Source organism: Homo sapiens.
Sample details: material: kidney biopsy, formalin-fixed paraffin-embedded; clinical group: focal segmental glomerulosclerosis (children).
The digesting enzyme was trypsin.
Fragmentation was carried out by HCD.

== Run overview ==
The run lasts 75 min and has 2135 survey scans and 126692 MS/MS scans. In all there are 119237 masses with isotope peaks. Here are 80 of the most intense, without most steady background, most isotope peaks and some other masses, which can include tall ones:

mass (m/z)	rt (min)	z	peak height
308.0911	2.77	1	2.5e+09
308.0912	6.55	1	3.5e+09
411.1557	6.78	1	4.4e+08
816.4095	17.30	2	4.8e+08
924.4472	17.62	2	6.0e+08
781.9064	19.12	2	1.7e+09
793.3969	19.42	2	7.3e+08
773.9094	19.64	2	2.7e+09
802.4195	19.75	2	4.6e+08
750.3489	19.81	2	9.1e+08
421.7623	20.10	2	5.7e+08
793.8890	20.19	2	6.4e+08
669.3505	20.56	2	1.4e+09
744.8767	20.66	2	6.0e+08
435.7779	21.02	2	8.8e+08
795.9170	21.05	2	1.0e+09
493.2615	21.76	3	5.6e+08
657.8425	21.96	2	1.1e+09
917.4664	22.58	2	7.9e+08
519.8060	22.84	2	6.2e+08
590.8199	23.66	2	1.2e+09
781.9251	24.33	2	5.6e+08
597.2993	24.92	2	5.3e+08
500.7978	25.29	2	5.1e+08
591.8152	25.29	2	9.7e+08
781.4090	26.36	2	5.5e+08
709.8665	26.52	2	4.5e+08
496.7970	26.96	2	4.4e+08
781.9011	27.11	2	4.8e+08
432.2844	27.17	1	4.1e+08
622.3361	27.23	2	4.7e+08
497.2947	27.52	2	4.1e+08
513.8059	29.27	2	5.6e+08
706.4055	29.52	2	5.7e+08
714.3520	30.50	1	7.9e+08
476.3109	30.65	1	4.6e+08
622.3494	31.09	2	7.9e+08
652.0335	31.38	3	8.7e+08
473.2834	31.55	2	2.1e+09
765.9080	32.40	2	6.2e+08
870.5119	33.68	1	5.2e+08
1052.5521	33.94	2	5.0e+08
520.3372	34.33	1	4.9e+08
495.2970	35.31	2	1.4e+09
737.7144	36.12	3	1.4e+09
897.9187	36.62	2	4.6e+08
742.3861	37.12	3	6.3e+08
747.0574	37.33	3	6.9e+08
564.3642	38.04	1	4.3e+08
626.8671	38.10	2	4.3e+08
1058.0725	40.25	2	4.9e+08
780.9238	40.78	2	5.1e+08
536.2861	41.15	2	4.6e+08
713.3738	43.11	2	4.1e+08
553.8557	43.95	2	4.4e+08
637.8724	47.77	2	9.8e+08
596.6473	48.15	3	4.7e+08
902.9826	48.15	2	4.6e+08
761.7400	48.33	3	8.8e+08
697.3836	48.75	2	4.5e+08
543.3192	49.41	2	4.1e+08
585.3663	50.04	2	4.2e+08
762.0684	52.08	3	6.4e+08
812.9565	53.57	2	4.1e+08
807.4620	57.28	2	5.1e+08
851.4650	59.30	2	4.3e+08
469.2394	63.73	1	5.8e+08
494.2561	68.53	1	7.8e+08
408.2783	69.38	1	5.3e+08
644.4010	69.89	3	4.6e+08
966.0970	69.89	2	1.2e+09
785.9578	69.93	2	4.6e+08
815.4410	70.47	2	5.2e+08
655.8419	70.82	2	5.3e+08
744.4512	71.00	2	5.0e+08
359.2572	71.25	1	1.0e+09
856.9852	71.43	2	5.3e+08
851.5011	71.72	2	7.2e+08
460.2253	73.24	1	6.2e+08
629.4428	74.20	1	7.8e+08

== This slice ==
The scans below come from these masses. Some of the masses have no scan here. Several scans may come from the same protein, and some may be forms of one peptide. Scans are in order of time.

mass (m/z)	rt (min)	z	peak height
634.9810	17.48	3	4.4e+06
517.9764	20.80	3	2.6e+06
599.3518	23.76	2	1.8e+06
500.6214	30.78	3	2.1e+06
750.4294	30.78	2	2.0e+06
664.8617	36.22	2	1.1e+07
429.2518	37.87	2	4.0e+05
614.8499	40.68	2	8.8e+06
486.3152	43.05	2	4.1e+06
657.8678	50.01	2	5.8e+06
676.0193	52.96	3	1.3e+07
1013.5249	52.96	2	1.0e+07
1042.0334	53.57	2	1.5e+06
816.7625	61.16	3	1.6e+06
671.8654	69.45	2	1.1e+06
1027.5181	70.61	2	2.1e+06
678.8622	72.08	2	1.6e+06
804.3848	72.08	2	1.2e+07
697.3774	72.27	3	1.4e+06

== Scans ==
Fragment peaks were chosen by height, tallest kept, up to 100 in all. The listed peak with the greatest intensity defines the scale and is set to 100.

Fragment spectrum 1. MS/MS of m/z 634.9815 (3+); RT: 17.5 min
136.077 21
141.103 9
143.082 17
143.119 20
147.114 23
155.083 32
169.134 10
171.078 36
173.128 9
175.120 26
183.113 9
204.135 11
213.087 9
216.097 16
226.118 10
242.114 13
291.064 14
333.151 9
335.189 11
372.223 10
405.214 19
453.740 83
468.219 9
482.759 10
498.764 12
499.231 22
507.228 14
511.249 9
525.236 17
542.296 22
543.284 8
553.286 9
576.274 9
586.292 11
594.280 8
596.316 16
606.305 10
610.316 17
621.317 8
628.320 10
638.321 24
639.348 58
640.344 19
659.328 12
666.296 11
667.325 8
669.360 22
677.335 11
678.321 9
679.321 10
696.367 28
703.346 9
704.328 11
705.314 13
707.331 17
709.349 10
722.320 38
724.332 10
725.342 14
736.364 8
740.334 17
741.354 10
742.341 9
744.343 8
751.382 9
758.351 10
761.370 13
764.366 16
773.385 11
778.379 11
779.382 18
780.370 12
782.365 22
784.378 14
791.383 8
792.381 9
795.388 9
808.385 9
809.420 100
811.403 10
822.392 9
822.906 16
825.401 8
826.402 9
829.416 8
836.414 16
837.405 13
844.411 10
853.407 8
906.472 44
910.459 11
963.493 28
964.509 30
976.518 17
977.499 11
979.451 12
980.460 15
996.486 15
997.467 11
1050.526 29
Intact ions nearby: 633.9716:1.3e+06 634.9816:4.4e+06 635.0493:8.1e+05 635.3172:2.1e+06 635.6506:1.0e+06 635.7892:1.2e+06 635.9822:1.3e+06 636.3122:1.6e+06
Peptide: no peptide assigned

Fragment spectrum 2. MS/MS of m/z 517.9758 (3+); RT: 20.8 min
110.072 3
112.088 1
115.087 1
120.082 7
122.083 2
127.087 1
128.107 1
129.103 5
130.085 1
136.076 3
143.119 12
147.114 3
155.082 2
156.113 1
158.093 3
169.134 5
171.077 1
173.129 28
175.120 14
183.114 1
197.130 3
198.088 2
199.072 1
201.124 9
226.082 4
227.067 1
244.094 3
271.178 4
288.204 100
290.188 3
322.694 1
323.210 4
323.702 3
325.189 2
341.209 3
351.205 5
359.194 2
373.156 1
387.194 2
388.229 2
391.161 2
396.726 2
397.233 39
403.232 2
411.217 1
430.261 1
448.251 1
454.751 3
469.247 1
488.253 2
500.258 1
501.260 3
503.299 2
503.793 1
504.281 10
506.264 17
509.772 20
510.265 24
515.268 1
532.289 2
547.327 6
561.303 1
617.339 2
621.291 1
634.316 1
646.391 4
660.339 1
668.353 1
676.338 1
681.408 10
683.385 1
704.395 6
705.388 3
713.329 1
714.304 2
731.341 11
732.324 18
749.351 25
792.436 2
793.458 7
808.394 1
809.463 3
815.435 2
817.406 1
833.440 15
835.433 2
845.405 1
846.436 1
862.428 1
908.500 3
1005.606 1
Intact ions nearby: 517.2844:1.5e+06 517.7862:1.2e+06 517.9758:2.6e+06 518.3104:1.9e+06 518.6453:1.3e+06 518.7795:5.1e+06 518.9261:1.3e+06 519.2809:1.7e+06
Peptide: PGPVPVPVQPSRPPK, probability 0.80
Source protein: Unconventional myosin-XVB (MYO15B, Q96JP2), if the peptide is right
Peak annotations: Imm-R-NH3 112.088, a(2) 127.087, y(1)-H2O 129.103, y(1)-NH3 130.085, y(1) 147.114, b(2) 155.082, y(3)-H2O 323.210, y(6)++ 341.209, b(4) 351.205, y(7)-NH3++ 396.726, y(9)++ 503.299, b(6) 547.327, y(6) 681.408, y(7)-NH3 792.436, y(7) 809.463

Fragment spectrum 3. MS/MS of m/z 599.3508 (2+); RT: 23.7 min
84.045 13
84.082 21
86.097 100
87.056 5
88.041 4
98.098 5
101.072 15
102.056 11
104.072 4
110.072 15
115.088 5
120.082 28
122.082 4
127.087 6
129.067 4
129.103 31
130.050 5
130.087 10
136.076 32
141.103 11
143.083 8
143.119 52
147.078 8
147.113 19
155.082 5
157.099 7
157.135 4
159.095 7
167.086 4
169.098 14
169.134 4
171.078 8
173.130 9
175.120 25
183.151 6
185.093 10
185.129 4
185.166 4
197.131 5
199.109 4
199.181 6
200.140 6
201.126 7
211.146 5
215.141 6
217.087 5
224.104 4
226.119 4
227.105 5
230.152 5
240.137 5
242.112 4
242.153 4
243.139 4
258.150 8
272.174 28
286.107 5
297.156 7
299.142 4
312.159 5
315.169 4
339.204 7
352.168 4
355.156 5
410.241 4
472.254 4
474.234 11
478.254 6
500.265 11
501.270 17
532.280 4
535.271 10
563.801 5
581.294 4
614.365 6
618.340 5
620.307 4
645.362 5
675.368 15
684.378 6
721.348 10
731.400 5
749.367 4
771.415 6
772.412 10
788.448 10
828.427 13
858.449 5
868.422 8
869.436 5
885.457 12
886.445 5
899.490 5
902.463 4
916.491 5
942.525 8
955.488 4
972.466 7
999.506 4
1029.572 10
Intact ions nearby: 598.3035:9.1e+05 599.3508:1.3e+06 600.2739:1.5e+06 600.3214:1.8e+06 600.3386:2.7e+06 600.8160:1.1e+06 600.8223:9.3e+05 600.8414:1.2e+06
Peptide: APLQLGPSSSIK, probability 0.90
Source protein: Unconventional myosin-XVB (MYO15B, Q96JP2)
Peak annotations: Imm-Q-NH3 84.045, Imm-K-NH3 84.082, Imm-L/I 86.097, Imm-Q 101.072, y(1)-H2O 129.103, y(1)-NH3 130.087, a(2) 141.103, y(1) 147.113, b(2) 169.098, GPS-H2O internal 224.104, GPS internal 242.112, PLQ internal 339.204, b(4) 410.241, y(6) 618.340, y(7) 675.368, y(8)-NH3 771.415, y(8) 788.448, y(9)-NH3 899.490

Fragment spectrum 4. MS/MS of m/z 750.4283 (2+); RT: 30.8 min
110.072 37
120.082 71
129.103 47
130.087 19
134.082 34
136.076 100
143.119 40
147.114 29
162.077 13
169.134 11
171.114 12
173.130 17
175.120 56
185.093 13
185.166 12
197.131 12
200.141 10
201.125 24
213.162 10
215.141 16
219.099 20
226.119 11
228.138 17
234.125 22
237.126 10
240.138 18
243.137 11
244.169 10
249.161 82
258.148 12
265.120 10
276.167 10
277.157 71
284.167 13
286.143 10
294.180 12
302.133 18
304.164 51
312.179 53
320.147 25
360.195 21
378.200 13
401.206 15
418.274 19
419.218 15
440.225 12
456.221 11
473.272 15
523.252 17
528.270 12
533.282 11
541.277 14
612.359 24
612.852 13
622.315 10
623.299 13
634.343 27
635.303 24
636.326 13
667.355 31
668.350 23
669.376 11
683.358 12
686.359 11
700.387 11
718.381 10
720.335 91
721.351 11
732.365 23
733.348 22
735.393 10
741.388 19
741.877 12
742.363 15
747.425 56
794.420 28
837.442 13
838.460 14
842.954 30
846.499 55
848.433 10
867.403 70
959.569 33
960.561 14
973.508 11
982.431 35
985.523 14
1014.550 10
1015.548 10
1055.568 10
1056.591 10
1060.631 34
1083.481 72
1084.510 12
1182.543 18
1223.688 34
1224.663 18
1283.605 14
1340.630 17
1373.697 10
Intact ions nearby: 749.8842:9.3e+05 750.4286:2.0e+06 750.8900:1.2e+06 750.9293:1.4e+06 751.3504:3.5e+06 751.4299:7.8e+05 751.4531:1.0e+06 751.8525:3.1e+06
Peptide: YLYTLVITDK[Methyl]EK, probability 0.85
Source protein: Large ribosomal subunit protein eL38 (RPL38, P63173)
Peak annotations: y(1)-H2O 129.103, y(1)-NH3 130.087, Imm-Y 136.076, y(1) 147.114, a(2) 249.161, y(2)-H2O 258.148, b(2) 277.157, y(3) 418.274, b(3) 440.225, b(4)-H2O 523.252, b(4) 541.277, y(10)++ 612.359, b(10)++ 612.852, y(5) 634.343, b(11)-H2O++ 668.350, b(6)-H2O 735.393, y(6) 747.425, y(7) 846.499, y(8) 959.569, y(9) 1060.631, y(10) 1223.688, b(10) 1224.663

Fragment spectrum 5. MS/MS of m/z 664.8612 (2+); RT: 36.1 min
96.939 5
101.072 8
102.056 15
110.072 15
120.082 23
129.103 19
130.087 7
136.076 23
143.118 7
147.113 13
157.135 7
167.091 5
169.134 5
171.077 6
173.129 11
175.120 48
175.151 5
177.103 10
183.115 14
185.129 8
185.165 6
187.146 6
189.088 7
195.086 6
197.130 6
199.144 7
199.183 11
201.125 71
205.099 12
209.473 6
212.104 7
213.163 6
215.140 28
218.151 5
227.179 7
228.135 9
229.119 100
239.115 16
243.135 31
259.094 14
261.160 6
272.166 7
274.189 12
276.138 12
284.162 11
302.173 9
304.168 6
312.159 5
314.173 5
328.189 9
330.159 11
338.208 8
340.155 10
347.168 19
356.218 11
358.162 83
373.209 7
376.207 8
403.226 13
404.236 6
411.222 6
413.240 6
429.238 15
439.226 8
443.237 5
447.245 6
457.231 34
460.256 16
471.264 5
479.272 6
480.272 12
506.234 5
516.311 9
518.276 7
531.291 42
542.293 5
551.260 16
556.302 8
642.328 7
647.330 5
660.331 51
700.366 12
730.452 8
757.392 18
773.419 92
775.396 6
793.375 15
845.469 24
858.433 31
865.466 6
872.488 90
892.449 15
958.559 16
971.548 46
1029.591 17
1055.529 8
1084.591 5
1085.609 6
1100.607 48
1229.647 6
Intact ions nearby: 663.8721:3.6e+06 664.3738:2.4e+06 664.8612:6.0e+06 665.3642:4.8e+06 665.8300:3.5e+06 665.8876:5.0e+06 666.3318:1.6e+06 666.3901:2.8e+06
Peptide: VEEVVLEAIGDR, probability 0.99
Source protein: Paralemmin-3 (PALM3, A6NDB9)
Peak annotations: Imm-E 102.056, AI-CO internal 157.135, y(1) 175.120, AI internal 185.129, VL-CO internal 185.165, VV internal 199.144, a(2) 201.125, VL internal 213.163, b(2) 229.119, EE internal 259.094, LEA internal 314.173, EVV internal 328.189, b(3)-H2O 340.155, y(3) 347.168, b(3) 358.162, VLEA internal 413.240, a(4) 429.238, b(4)-H2O 439.226, b(4) 457.231, y(4) 460.256, y(5) 531.291, y(10)-NH3++ 542.293, b(5) 556.302, y(6)-H2O 642.328, y(6) 660.331, y(7) 773.419, y(8) 872.488, y(9) 971.548, y(10) 1100.607, y(11) 1229.647
Looks chimeric with: ELLLTGPGLEER [z=2] - b(2) 243.135, b(3) 356.218, y(6) 700.366, y(7) 757.392, y(8) 858.433

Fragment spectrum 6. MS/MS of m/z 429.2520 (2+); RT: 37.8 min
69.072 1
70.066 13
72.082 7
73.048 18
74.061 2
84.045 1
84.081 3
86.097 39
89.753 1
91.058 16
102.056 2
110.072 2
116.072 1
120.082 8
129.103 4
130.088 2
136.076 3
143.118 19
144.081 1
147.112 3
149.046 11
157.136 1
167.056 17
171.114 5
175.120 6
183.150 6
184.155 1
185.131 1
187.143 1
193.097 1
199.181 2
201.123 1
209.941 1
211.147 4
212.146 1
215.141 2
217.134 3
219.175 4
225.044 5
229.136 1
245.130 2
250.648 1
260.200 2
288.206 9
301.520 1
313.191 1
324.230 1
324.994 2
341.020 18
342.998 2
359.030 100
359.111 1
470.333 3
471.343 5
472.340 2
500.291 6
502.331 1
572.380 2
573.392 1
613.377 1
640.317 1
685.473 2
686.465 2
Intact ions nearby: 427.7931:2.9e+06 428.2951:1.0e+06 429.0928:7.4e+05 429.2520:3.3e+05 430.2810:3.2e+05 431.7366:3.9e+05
Peptide: FPIPDLR, probability 0.25
Source protein: Autophagy-related protein 2 homolog B (ATG2B, Q96BY7), if the peptide is right
Peak annotations: Imm-P 70.066, Imm-L/I 86.097, Imm-F 120.082, y(1) 175.120, a(2) 217.134, b(2) 245.130, y(4)++ 250.648, y(2) 288.206, y(4) 500.291, y(5) 613.377

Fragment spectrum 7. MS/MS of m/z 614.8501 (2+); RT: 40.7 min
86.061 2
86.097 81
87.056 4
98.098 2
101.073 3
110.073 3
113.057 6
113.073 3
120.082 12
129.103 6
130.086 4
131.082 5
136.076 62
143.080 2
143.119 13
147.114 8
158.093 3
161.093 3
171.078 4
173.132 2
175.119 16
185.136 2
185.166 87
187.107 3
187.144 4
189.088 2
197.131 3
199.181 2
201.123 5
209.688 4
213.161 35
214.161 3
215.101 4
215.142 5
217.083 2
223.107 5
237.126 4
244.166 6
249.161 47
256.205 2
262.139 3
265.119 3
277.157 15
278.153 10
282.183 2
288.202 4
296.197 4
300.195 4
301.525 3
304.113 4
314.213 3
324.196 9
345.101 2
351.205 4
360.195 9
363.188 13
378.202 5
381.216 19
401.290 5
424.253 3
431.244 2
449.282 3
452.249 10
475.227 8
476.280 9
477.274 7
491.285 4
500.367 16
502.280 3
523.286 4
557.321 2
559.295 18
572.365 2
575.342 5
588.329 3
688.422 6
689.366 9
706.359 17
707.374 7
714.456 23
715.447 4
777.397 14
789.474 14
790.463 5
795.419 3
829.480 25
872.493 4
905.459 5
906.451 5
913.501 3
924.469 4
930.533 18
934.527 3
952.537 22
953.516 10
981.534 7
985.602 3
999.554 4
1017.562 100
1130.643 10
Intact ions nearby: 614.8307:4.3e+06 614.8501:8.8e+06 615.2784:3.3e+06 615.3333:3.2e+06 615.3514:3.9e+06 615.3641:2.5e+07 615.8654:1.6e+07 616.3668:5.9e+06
Against scan 4, this peptide measures about 271.16 Da lighter. Recurring here: that scan's b(2) and y(1). Shifted by that mass: that scan's y(5) to 363.188 (y(3) here), y(6) to 476.280 (y(4) here), y(7) to 575.342 (y(5) here), y(8) to 688.422 (y(6) here), y(9) to 789.474 (y(7) here).
Peptide: YLYTLVITDK, probability 0.99
Source protein: Large ribosomal subunit protein eL38 (RPL38, P63173)
Peak annotations: Imm-L/I 86.097, y(1)-H2O 129.103, y(1)-NH3 130.086, Imm-Y 136.076, y(1) 147.114, a(2) 249.161, y(2) 262.139, b(2) 277.157, LYT-H2O internal 360.195, y(3) 363.188, LYT internal 378.202, y(4) 476.280, YTLV internal 477.274, LYTL internal 491.285, y(5)-H2O 557.321, y(5) 575.342, y(6) 688.422, y(7) 789.474, y(8)-H2O 934.527, y(8) 952.537
Looks chimeric with: VLSTDVDVILR [z=2] - y(1) 175.119, b(2) 213.161, y(2) 288.202, b(3) 300.195, y(3) 401.290, y(6) 714.456, y(7) 829.480, y(8) 930.533, y(9) 1017.562, y(10) 1130.643

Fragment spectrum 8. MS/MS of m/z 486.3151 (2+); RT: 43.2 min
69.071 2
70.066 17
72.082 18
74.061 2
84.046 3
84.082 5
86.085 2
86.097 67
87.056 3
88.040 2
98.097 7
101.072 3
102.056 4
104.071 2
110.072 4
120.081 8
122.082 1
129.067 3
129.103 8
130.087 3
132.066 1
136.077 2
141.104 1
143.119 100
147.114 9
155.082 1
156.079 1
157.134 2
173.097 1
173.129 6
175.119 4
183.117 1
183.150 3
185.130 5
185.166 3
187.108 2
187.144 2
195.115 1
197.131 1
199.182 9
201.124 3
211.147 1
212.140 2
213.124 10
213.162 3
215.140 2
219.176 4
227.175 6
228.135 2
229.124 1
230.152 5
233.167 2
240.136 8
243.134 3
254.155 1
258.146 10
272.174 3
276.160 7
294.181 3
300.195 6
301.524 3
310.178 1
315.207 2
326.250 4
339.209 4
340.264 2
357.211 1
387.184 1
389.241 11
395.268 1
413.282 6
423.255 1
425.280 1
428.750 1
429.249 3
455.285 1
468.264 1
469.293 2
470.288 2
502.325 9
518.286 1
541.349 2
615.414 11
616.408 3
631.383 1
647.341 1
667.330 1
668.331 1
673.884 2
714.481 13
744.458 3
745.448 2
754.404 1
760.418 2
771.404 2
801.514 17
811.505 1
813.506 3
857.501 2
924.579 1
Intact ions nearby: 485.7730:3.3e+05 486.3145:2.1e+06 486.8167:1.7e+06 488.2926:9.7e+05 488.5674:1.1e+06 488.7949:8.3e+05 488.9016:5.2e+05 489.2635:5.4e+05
Peptide: KEVILLEK, probability 0.99
Source protein: Serine/threonine-protein kinase Nek5 (NEK5, Q6P3R8)
Peak annotations: Imm-V 72.082, Imm-E-H2O 84.046, Imm-K-NH3 84.082, Imm-L/I 86.097, Imm-E 102.056, y(1)-H2O 129.103, y(1)-NH3 130.087, y(1) 147.114, a(2) 230.152, b(2)-H2O 240.136, b(2) 258.146, y(2) 276.160, b(3)-H2O 339.209, b(3) 357.211, y(3) 389.241, EVIL internal 455.285, y(4) 502.325, y(5) 615.414, y(6) 714.481

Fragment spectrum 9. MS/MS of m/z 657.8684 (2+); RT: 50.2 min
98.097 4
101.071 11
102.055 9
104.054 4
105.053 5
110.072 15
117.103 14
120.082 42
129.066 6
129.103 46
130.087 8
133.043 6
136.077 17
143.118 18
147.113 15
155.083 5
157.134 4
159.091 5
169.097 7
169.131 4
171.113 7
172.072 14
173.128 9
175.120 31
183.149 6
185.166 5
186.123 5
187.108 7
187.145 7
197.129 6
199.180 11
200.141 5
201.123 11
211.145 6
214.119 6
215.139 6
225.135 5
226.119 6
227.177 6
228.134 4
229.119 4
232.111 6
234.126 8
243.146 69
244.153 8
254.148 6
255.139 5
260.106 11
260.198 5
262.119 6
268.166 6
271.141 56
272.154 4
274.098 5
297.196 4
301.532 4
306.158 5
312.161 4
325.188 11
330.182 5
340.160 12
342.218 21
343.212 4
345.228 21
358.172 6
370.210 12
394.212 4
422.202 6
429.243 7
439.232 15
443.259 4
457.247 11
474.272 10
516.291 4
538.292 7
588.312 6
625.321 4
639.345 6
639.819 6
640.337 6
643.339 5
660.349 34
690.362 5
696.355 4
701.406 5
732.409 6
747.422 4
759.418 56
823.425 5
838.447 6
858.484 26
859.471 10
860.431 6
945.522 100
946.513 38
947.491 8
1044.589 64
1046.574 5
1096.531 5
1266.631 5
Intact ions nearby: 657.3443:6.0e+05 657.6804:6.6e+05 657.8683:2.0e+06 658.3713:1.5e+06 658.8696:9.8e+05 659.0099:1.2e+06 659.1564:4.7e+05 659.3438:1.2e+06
Peptide: GGGVVSVVWEGLR, probability 0.99
Source protein: Paralemmin-3 (PALM3, A6NDB9)
Peak annotations: Imm-E 102.055, Imm-W 159.091, b(3) 172.072, y(1) 175.120, GGV internal 214.119, a(4) 243.146, b(4) 271.141, a(5) 342.218, y(3) 345.228, b(5) 370.210, b(6)-H2O 439.232, b(6) 457.247, y(4) 474.272, y(5) 660.349, y(6) 759.418, y(7) 858.484, y(8) 945.522, y(9) 1044.589

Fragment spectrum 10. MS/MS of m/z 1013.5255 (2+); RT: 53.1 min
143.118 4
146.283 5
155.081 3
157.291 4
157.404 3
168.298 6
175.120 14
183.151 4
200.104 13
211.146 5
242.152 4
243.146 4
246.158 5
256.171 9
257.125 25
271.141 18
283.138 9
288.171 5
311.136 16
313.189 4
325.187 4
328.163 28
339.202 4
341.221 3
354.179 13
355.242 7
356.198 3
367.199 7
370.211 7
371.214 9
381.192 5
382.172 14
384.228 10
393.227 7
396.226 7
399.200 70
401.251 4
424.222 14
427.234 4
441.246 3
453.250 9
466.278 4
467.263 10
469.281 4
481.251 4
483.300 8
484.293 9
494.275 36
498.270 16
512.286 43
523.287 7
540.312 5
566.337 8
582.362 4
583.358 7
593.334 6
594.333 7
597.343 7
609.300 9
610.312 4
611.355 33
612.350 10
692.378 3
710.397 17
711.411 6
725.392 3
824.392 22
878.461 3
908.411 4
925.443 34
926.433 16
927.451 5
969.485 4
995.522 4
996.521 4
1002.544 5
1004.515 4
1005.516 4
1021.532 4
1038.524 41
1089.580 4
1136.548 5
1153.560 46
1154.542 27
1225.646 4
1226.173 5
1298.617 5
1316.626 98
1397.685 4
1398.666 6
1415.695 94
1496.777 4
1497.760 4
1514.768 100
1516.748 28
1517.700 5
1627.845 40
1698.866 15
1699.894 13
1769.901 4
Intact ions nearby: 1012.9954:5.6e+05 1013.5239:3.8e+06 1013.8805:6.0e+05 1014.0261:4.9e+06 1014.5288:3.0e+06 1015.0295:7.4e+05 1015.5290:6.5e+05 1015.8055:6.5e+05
Peptide: GAQAAIVVYDITNTDTFAR, probability 0.99
Source protein: Ras-related protein Rab-5C (RAB5C, P51148)
Peak annotations: y(1) 175.120, AQ internal 200.104, y(2) 246.158, b(3) 257.125, AQA internal 271.141, b(4)-NH3 311.136, b(4) 328.163, b(5)-H2O 381.192, b(5)-NH3 382.172, QAAI internal 384.228, y(3) 393.227, b(5) 399.200, a(6) 484.293, y(4) 494.275, b(6) 512.286, a(7) 583.358, b(7)-H2O 593.334, b(7)-NH3 594.333, y(5) 609.300, b(7) 611.355, y(7) 824.392, y(8)-NH3 908.411, y(8) 925.443, precursor-H2O++ 1004.515, y(9) 1038.524, y(10) 1153.560, y(11)-H2O 1298.617, y(11) 1316.626, y(12)-H2O 1397.685, y(12)-NH3 1398.666, y(12) 1415.695, y(13) 1514.768, y(14) 1627.845, y(15) 1698.866, y(16) 1769.901

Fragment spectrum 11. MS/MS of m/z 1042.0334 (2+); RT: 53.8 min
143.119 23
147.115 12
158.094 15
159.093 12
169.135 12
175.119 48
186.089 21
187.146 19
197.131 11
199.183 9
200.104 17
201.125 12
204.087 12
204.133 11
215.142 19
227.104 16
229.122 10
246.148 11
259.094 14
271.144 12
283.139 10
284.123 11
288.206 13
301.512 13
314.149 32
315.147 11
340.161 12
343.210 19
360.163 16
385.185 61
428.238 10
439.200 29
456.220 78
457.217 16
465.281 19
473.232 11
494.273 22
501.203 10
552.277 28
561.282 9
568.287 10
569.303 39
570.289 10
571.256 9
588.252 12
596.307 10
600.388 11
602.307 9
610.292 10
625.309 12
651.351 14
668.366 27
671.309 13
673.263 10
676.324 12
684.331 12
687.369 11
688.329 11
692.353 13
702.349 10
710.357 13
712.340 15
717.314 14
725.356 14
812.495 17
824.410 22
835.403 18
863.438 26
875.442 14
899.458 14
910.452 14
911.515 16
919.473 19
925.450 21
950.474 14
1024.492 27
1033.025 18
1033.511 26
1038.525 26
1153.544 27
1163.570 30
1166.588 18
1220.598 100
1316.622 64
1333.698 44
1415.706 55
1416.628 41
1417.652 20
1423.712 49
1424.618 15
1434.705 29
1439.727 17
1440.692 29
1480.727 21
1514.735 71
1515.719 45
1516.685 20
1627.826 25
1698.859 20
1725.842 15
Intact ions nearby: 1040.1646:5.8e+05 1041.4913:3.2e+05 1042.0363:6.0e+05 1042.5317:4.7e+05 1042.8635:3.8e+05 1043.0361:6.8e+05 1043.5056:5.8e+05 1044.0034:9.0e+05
Against scan 10, this peptide measures about 57.02 Da heavier. Recurring here: that scan's y(8), y(9), y(10), y(11), y(12), y(13), y(14) and y(15). Moved by the same mass: that scan's b(3) to 314.149, b(4) to 385.185, b(5) to 456.220, b(6) to 569.303, b(7) to 668.366.
Peptide: [Carbamidomethyl]-GAQAAIVVYDITNTDTFAR, probability 0.75
Source protein: Ras-related protein Rab-5C (RAB5C, P51148), if the peptide is right
Peak annotations: a(2) 158.094, y(1) 175.119, b(2) 186.089, b(3) 314.149, b(4) 385.185, b(5)-NH3 439.200, b(5) 456.220, y(4) 494.273, b(6)-NH3 552.277, b(6) 569.303, b(7)-NH3 651.351, b(7) 668.366, y(6) 710.357, y(8) 925.450, precursor-H2O++ 1033.025, precursor-NH3++ 1033.511, y(9) 1038.525, y(10) 1153.544, y(11) 1316.622, y(12) 1415.706, y(13) 1514.735, y(14) 1627.826, y(15) 1698.859

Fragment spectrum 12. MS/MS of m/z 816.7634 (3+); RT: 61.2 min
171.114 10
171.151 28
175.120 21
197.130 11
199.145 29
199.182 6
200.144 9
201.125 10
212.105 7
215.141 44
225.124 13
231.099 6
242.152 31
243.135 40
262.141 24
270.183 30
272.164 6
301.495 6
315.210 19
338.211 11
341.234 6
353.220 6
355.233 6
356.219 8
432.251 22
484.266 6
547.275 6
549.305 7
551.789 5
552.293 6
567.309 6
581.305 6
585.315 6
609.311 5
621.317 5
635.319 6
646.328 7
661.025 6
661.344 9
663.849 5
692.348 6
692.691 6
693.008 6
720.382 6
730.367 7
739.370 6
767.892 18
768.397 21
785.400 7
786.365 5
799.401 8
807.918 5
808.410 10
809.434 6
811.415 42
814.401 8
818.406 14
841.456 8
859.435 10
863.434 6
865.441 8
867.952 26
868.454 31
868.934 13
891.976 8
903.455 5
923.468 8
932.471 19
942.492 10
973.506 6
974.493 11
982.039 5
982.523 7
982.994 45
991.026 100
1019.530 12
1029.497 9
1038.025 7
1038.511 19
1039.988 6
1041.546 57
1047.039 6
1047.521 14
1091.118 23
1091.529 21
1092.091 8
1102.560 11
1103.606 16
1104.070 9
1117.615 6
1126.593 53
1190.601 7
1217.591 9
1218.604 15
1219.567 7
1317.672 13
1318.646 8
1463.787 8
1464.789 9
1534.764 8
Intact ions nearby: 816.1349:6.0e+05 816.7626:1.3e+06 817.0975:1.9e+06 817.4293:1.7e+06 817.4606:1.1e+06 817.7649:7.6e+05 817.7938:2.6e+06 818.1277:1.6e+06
Peptide: ELLQTELSGFLDAQK[Methyl]DVDAVDK, probability 0.65 or ELLQTELSGFLDAQKD[Methyl]VDAVDK, probability 0.20
The doubt is over which residue is modified.
Source protein: Protein S100-A1 (S100A1, P23297)
Peak annotations, taking the likeliest candidate: a(2) 215.141, b(2)-H2O 225.124, b(2) 243.135, y(2) 262.141, b(3)-H2O 338.211, LLQ internal 355.233, b(3) 356.219, y(4) 432.251, y(5) 547.275, y(10)++ 551.789, y(10)++ iso1 552.293, b(5)-H2O 567.309, b(5) 585.315, y(11)++ 609.311, y(6) 646.328, y(13)-H2O++ 730.367, y(13)++ 739.370, y(14)++ 767.892, y(14)++ iso1 768.397, b(7)-H2O 809.434, y(15)++ 811.415, y(16)-NH3++ 859.435, y(16)++ 867.952, y(16)++ iso1 868.454, y(17)-H2O++ 923.468, y(17)++ 932.471, b(17)-H2O++ 942.492, y(18)-NH3++ 974.493, y(18)++ 982.994, y(19)-H2O++ 1038.025, y(19)-NH3++ 1038.511, y(19)++ 1047.039, y(10) 1102.560, y(11) 1217.591, y(14) 1534.764

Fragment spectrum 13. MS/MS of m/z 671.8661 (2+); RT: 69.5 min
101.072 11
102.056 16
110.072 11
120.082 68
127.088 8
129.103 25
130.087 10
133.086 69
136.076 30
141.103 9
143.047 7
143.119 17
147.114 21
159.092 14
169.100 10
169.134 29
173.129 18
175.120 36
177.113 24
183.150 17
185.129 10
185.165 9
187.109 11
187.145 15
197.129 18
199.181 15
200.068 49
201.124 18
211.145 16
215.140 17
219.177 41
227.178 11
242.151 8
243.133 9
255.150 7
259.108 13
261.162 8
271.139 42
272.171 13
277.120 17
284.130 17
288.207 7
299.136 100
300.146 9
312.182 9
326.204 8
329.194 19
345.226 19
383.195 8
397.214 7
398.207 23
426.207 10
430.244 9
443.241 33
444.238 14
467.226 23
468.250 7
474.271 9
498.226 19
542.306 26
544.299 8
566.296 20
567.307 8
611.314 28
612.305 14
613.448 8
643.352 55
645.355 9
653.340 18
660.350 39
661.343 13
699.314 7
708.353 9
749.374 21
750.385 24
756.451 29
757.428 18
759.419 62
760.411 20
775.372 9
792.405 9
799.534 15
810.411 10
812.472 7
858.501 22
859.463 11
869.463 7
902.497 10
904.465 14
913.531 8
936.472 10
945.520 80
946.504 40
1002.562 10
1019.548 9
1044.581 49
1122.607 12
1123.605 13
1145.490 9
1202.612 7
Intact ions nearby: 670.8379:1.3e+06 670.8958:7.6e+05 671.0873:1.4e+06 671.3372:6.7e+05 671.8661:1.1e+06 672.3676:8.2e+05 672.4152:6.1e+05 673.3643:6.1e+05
Relative to scan 9, this peptide measures about 28.00 Da heavier. Shared peaks include that scan's y(1), y(3), y(4), y(5), y(6), y(8) and y(9). Moved by the same mass: scan 9's b(3) to 200.068, b(4) to 299.136, b(5) to 398.207.
Peptide: [Formyl]-GGGVVSVVWEGLR, probability 0.85
Source protein: Paralemmin-3 (PALM3, A6NDB9)
Peak annotations: Imm-E 102.056, b(2) 143.047, Imm-W 159.092, y(1) 175.120, b(3) 200.068, y(2) 288.207, b(4) 299.136, y(3) 345.226, b(5) 398.207, b(6)-H2O 467.226, y(4) 474.271, b(7)-H2O 566.296, y(5) 660.350, y(6) 759.419, b(9) 869.463, y(8) 945.520, y(9) 1044.581

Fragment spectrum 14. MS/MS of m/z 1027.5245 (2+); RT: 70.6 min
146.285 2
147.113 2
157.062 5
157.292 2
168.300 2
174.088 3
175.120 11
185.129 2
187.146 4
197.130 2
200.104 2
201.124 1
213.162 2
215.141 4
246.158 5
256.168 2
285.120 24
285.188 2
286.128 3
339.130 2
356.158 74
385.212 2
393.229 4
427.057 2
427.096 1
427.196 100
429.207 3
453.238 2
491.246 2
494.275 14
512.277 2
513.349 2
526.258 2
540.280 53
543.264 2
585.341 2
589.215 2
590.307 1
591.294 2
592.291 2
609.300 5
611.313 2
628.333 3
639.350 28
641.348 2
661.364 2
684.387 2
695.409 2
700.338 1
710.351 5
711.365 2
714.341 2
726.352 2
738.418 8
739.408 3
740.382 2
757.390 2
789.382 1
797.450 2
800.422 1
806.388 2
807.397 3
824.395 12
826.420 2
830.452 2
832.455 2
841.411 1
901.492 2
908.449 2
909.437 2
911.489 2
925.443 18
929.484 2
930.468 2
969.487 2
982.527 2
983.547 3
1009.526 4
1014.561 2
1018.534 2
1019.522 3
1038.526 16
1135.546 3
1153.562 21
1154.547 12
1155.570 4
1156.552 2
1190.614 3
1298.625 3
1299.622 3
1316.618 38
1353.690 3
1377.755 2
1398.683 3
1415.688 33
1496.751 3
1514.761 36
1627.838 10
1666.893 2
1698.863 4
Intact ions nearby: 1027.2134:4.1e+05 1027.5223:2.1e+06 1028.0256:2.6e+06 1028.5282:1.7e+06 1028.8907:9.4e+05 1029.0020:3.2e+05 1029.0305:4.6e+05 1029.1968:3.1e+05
Against scan 10, this peptide measures about 28.00 Da heavier. Recurring here: scan 10's y(7), y(8), y(9), y(10), y(11), y(12), y(13) and y(14). Shifted by that mass: that scan's b(3) to 285.120, b(4) to 356.158, b(5) to 427.196, b(6) to 540.280, b(7) to 639.350.
Peptide: [Formyl]-GAQAAIVVYDITNTDTFAR, probability 0.90
Source protein: Ras-related protein Rab-5C (RAB5C, P51148)
Peak annotations: b(2) 157.062, y(1) 175.120, AI internal 185.129, IT-CO internal 187.146, IT-H2O internal 197.130, AQ internal 200.104, IV internal 213.162, IT internal 215.141, y(2) 246.158, AAI internal 256.168, b(3) 285.120, b(4)-NH3 339.130, b(4) 356.158, y(3) 393.229, b(5) 427.196, y(4) 494.275, b(6) 540.280, y(5)-H2O 591.294, y(5) 609.300, b(7) 639.350, y(6) 710.351, b(8) 738.418, y(7)-H2O 806.388, y(7) 824.395, y(8) 925.443, y(9) 1038.526, y(10)-H2O 1135.546, y(10) 1153.562, y(11) 1316.618, y(12) 1415.688, y(13)-H2O 1496.751, y(13) 1514.761, y(14) 1627.838

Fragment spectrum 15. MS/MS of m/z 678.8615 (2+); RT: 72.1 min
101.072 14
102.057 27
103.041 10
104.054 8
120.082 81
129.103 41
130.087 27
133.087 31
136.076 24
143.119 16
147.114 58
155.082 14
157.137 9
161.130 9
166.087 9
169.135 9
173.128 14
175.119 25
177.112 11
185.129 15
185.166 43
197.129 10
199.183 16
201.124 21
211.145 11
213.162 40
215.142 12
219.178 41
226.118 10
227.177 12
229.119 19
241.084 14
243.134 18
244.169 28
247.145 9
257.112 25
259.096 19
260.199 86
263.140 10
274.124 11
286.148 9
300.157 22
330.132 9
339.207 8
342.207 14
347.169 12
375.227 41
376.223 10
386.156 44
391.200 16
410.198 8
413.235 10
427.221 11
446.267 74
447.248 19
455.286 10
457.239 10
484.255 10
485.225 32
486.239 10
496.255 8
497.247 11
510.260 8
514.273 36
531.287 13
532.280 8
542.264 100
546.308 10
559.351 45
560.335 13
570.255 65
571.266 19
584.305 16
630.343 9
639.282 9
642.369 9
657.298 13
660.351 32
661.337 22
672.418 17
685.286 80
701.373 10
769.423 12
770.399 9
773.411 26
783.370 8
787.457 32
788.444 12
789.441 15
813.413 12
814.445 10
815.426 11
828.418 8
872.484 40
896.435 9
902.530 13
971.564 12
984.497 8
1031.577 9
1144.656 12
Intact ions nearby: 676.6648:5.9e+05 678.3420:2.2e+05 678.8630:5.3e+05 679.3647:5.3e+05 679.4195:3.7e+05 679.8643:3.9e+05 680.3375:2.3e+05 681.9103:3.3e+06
Peptide: [Formyl]-VEEVVLEAIGDR, probability 0.40
Source protein: Paralemmin-3 (PALM3, A6NDB9), if the peptide is right
Peak annotations: Imm-E 102.057, y(1) 175.119, a(2) 229.119, b(2) 257.112, y(3) 347.169, b(3) 386.156, b(4) 485.225, y(5) 531.287, y(7) 773.411, y(8) 872.484, y(9) 971.564

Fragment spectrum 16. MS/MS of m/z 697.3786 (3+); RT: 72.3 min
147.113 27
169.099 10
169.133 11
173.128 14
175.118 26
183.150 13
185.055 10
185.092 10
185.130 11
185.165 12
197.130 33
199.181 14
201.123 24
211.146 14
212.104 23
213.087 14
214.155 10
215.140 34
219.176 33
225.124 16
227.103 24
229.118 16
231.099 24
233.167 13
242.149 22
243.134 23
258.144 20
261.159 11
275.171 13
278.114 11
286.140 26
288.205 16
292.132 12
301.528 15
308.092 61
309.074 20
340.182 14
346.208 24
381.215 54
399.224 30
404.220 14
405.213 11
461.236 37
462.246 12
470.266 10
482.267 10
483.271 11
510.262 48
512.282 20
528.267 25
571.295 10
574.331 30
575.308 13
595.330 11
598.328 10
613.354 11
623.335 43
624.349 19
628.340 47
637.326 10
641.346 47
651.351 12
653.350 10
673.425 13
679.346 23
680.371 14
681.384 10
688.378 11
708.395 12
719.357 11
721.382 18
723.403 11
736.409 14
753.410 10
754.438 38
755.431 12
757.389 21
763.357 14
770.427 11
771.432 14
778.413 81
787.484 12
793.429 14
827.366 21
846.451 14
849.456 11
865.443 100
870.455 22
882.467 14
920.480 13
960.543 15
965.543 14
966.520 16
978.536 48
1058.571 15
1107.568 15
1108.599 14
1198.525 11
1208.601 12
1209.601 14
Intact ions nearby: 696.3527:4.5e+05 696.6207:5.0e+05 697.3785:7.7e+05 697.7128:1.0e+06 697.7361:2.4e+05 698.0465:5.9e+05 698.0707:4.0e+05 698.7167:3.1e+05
Peptide: ELK[Formyl]ELLQTELSGFLDAQK, probability 0.75 or [Formyl]-ELKELLQTELSGFLDAQK, probability 0.15
The doubt is over which residue is modified.
Source protein: Protein S100-A1 (S100A1, P23297)
Peak annotations, taking the likeliest candidate: y(1) 147.113, LS-CO internal 173.128, LS internal 201.123, TE-H2O internal 213.087, LQ-CO internal 214.155, a(2) 215.140, b(2)-H2O 225.124, LD internal 229.118, TE internal 231.099, FL-CO internal 233.167, LQ internal 242.149, b(2) 243.134, y(2)-NH3 258.144, FL internal 261.159, y(2) 275.171, K[Formyl]E internal 286.140, y(3) 346.208, b(3)-H2O 381.215, b(3) 399.224, LSGF internal 405.213, y(4) 461.236, b(8)-H2O++ 483.271, b(4)-H2O 510.262, b(4) 528.267, y(5) 574.331, a(5) 613.354, b(5)-H2O 623.335, b(5) 641.346, y(6) 721.382, b(6)-H2O 736.409, b(6) 754.438, y(7) 778.413, y(15)++ 846.451, y(8) 865.443, b(8)-H2O 965.543, b(8)-NH3 966.520, y(9) 978.536, y(10) 1107.568, y(11) 1208.601, y(11) iso1 1209.601

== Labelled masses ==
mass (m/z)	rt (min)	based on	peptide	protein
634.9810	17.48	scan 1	unknown	-
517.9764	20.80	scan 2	PGPVPVPVQPSRPPK (uncertain)	MYO15B, if the peptide is right
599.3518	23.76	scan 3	APLQLGPSSSIK	MYO15B
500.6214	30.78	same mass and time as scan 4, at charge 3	YLYTLVITDK[Methyl]EK	RPL38
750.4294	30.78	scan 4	YLYTLVITDK[Methyl]EK	RPL38
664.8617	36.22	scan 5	VEEVVLEAIGDR	PALM3
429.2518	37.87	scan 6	FPIPDLR (only a guess)	ATG2B, if the peptide is right
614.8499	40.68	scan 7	YLYTLVITDK	RPL38
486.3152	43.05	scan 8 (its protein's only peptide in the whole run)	KEVILLEK	NEK5 (rests on one peptide)
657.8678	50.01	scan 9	GGGVVSVVWEGLR	PALM3
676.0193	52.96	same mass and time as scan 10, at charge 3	GAQAAIVVYDITNTDTFAR	RAB5C
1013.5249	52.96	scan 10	GAQAAIVVYDITNTDTFAR	RAB5C
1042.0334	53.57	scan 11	[Carbamidomethyl]-GAQAAIVVYDITNTDTFAR (uncertain)	RAB5C, if the peptide is right
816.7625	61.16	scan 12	ELLQTELSGFLDAQK[Methyl]DVDAVDK (site uncertain)	S100A1
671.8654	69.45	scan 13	[Formyl]-GGGVVSVVWEGLR	PALM3
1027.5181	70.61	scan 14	[Formyl]-GAQAAIVVYDITNTDTFAR	RAB5C
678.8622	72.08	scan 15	[Formyl]-VEEVVLEAIGDR (only a guess)	PALM3, if the peptide is right
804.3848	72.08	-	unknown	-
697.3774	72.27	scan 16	ELK[Formyl]ELLQTELSGFLDAQK (site uncertain)	S100A1

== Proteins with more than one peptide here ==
- Scans 4 and 7: 2 peptides of Large ribosomal subunit protein eL38 (RPL38, P63173). These scans cover residues 41-52 of its 70 residues.
- Scans 5, 9 and 13: 2 peptides of Paralemmin-3 (PALM3, A6NDB9). These scans cover residues 214-226 and 244-255 of its 673 residues. Scan 15 may belong here too.
- Scans 12 and 16: 2 peptides of Protein S100-A1 (S100A1, P23297). These scans cover residues 33-57 of its 94 residues.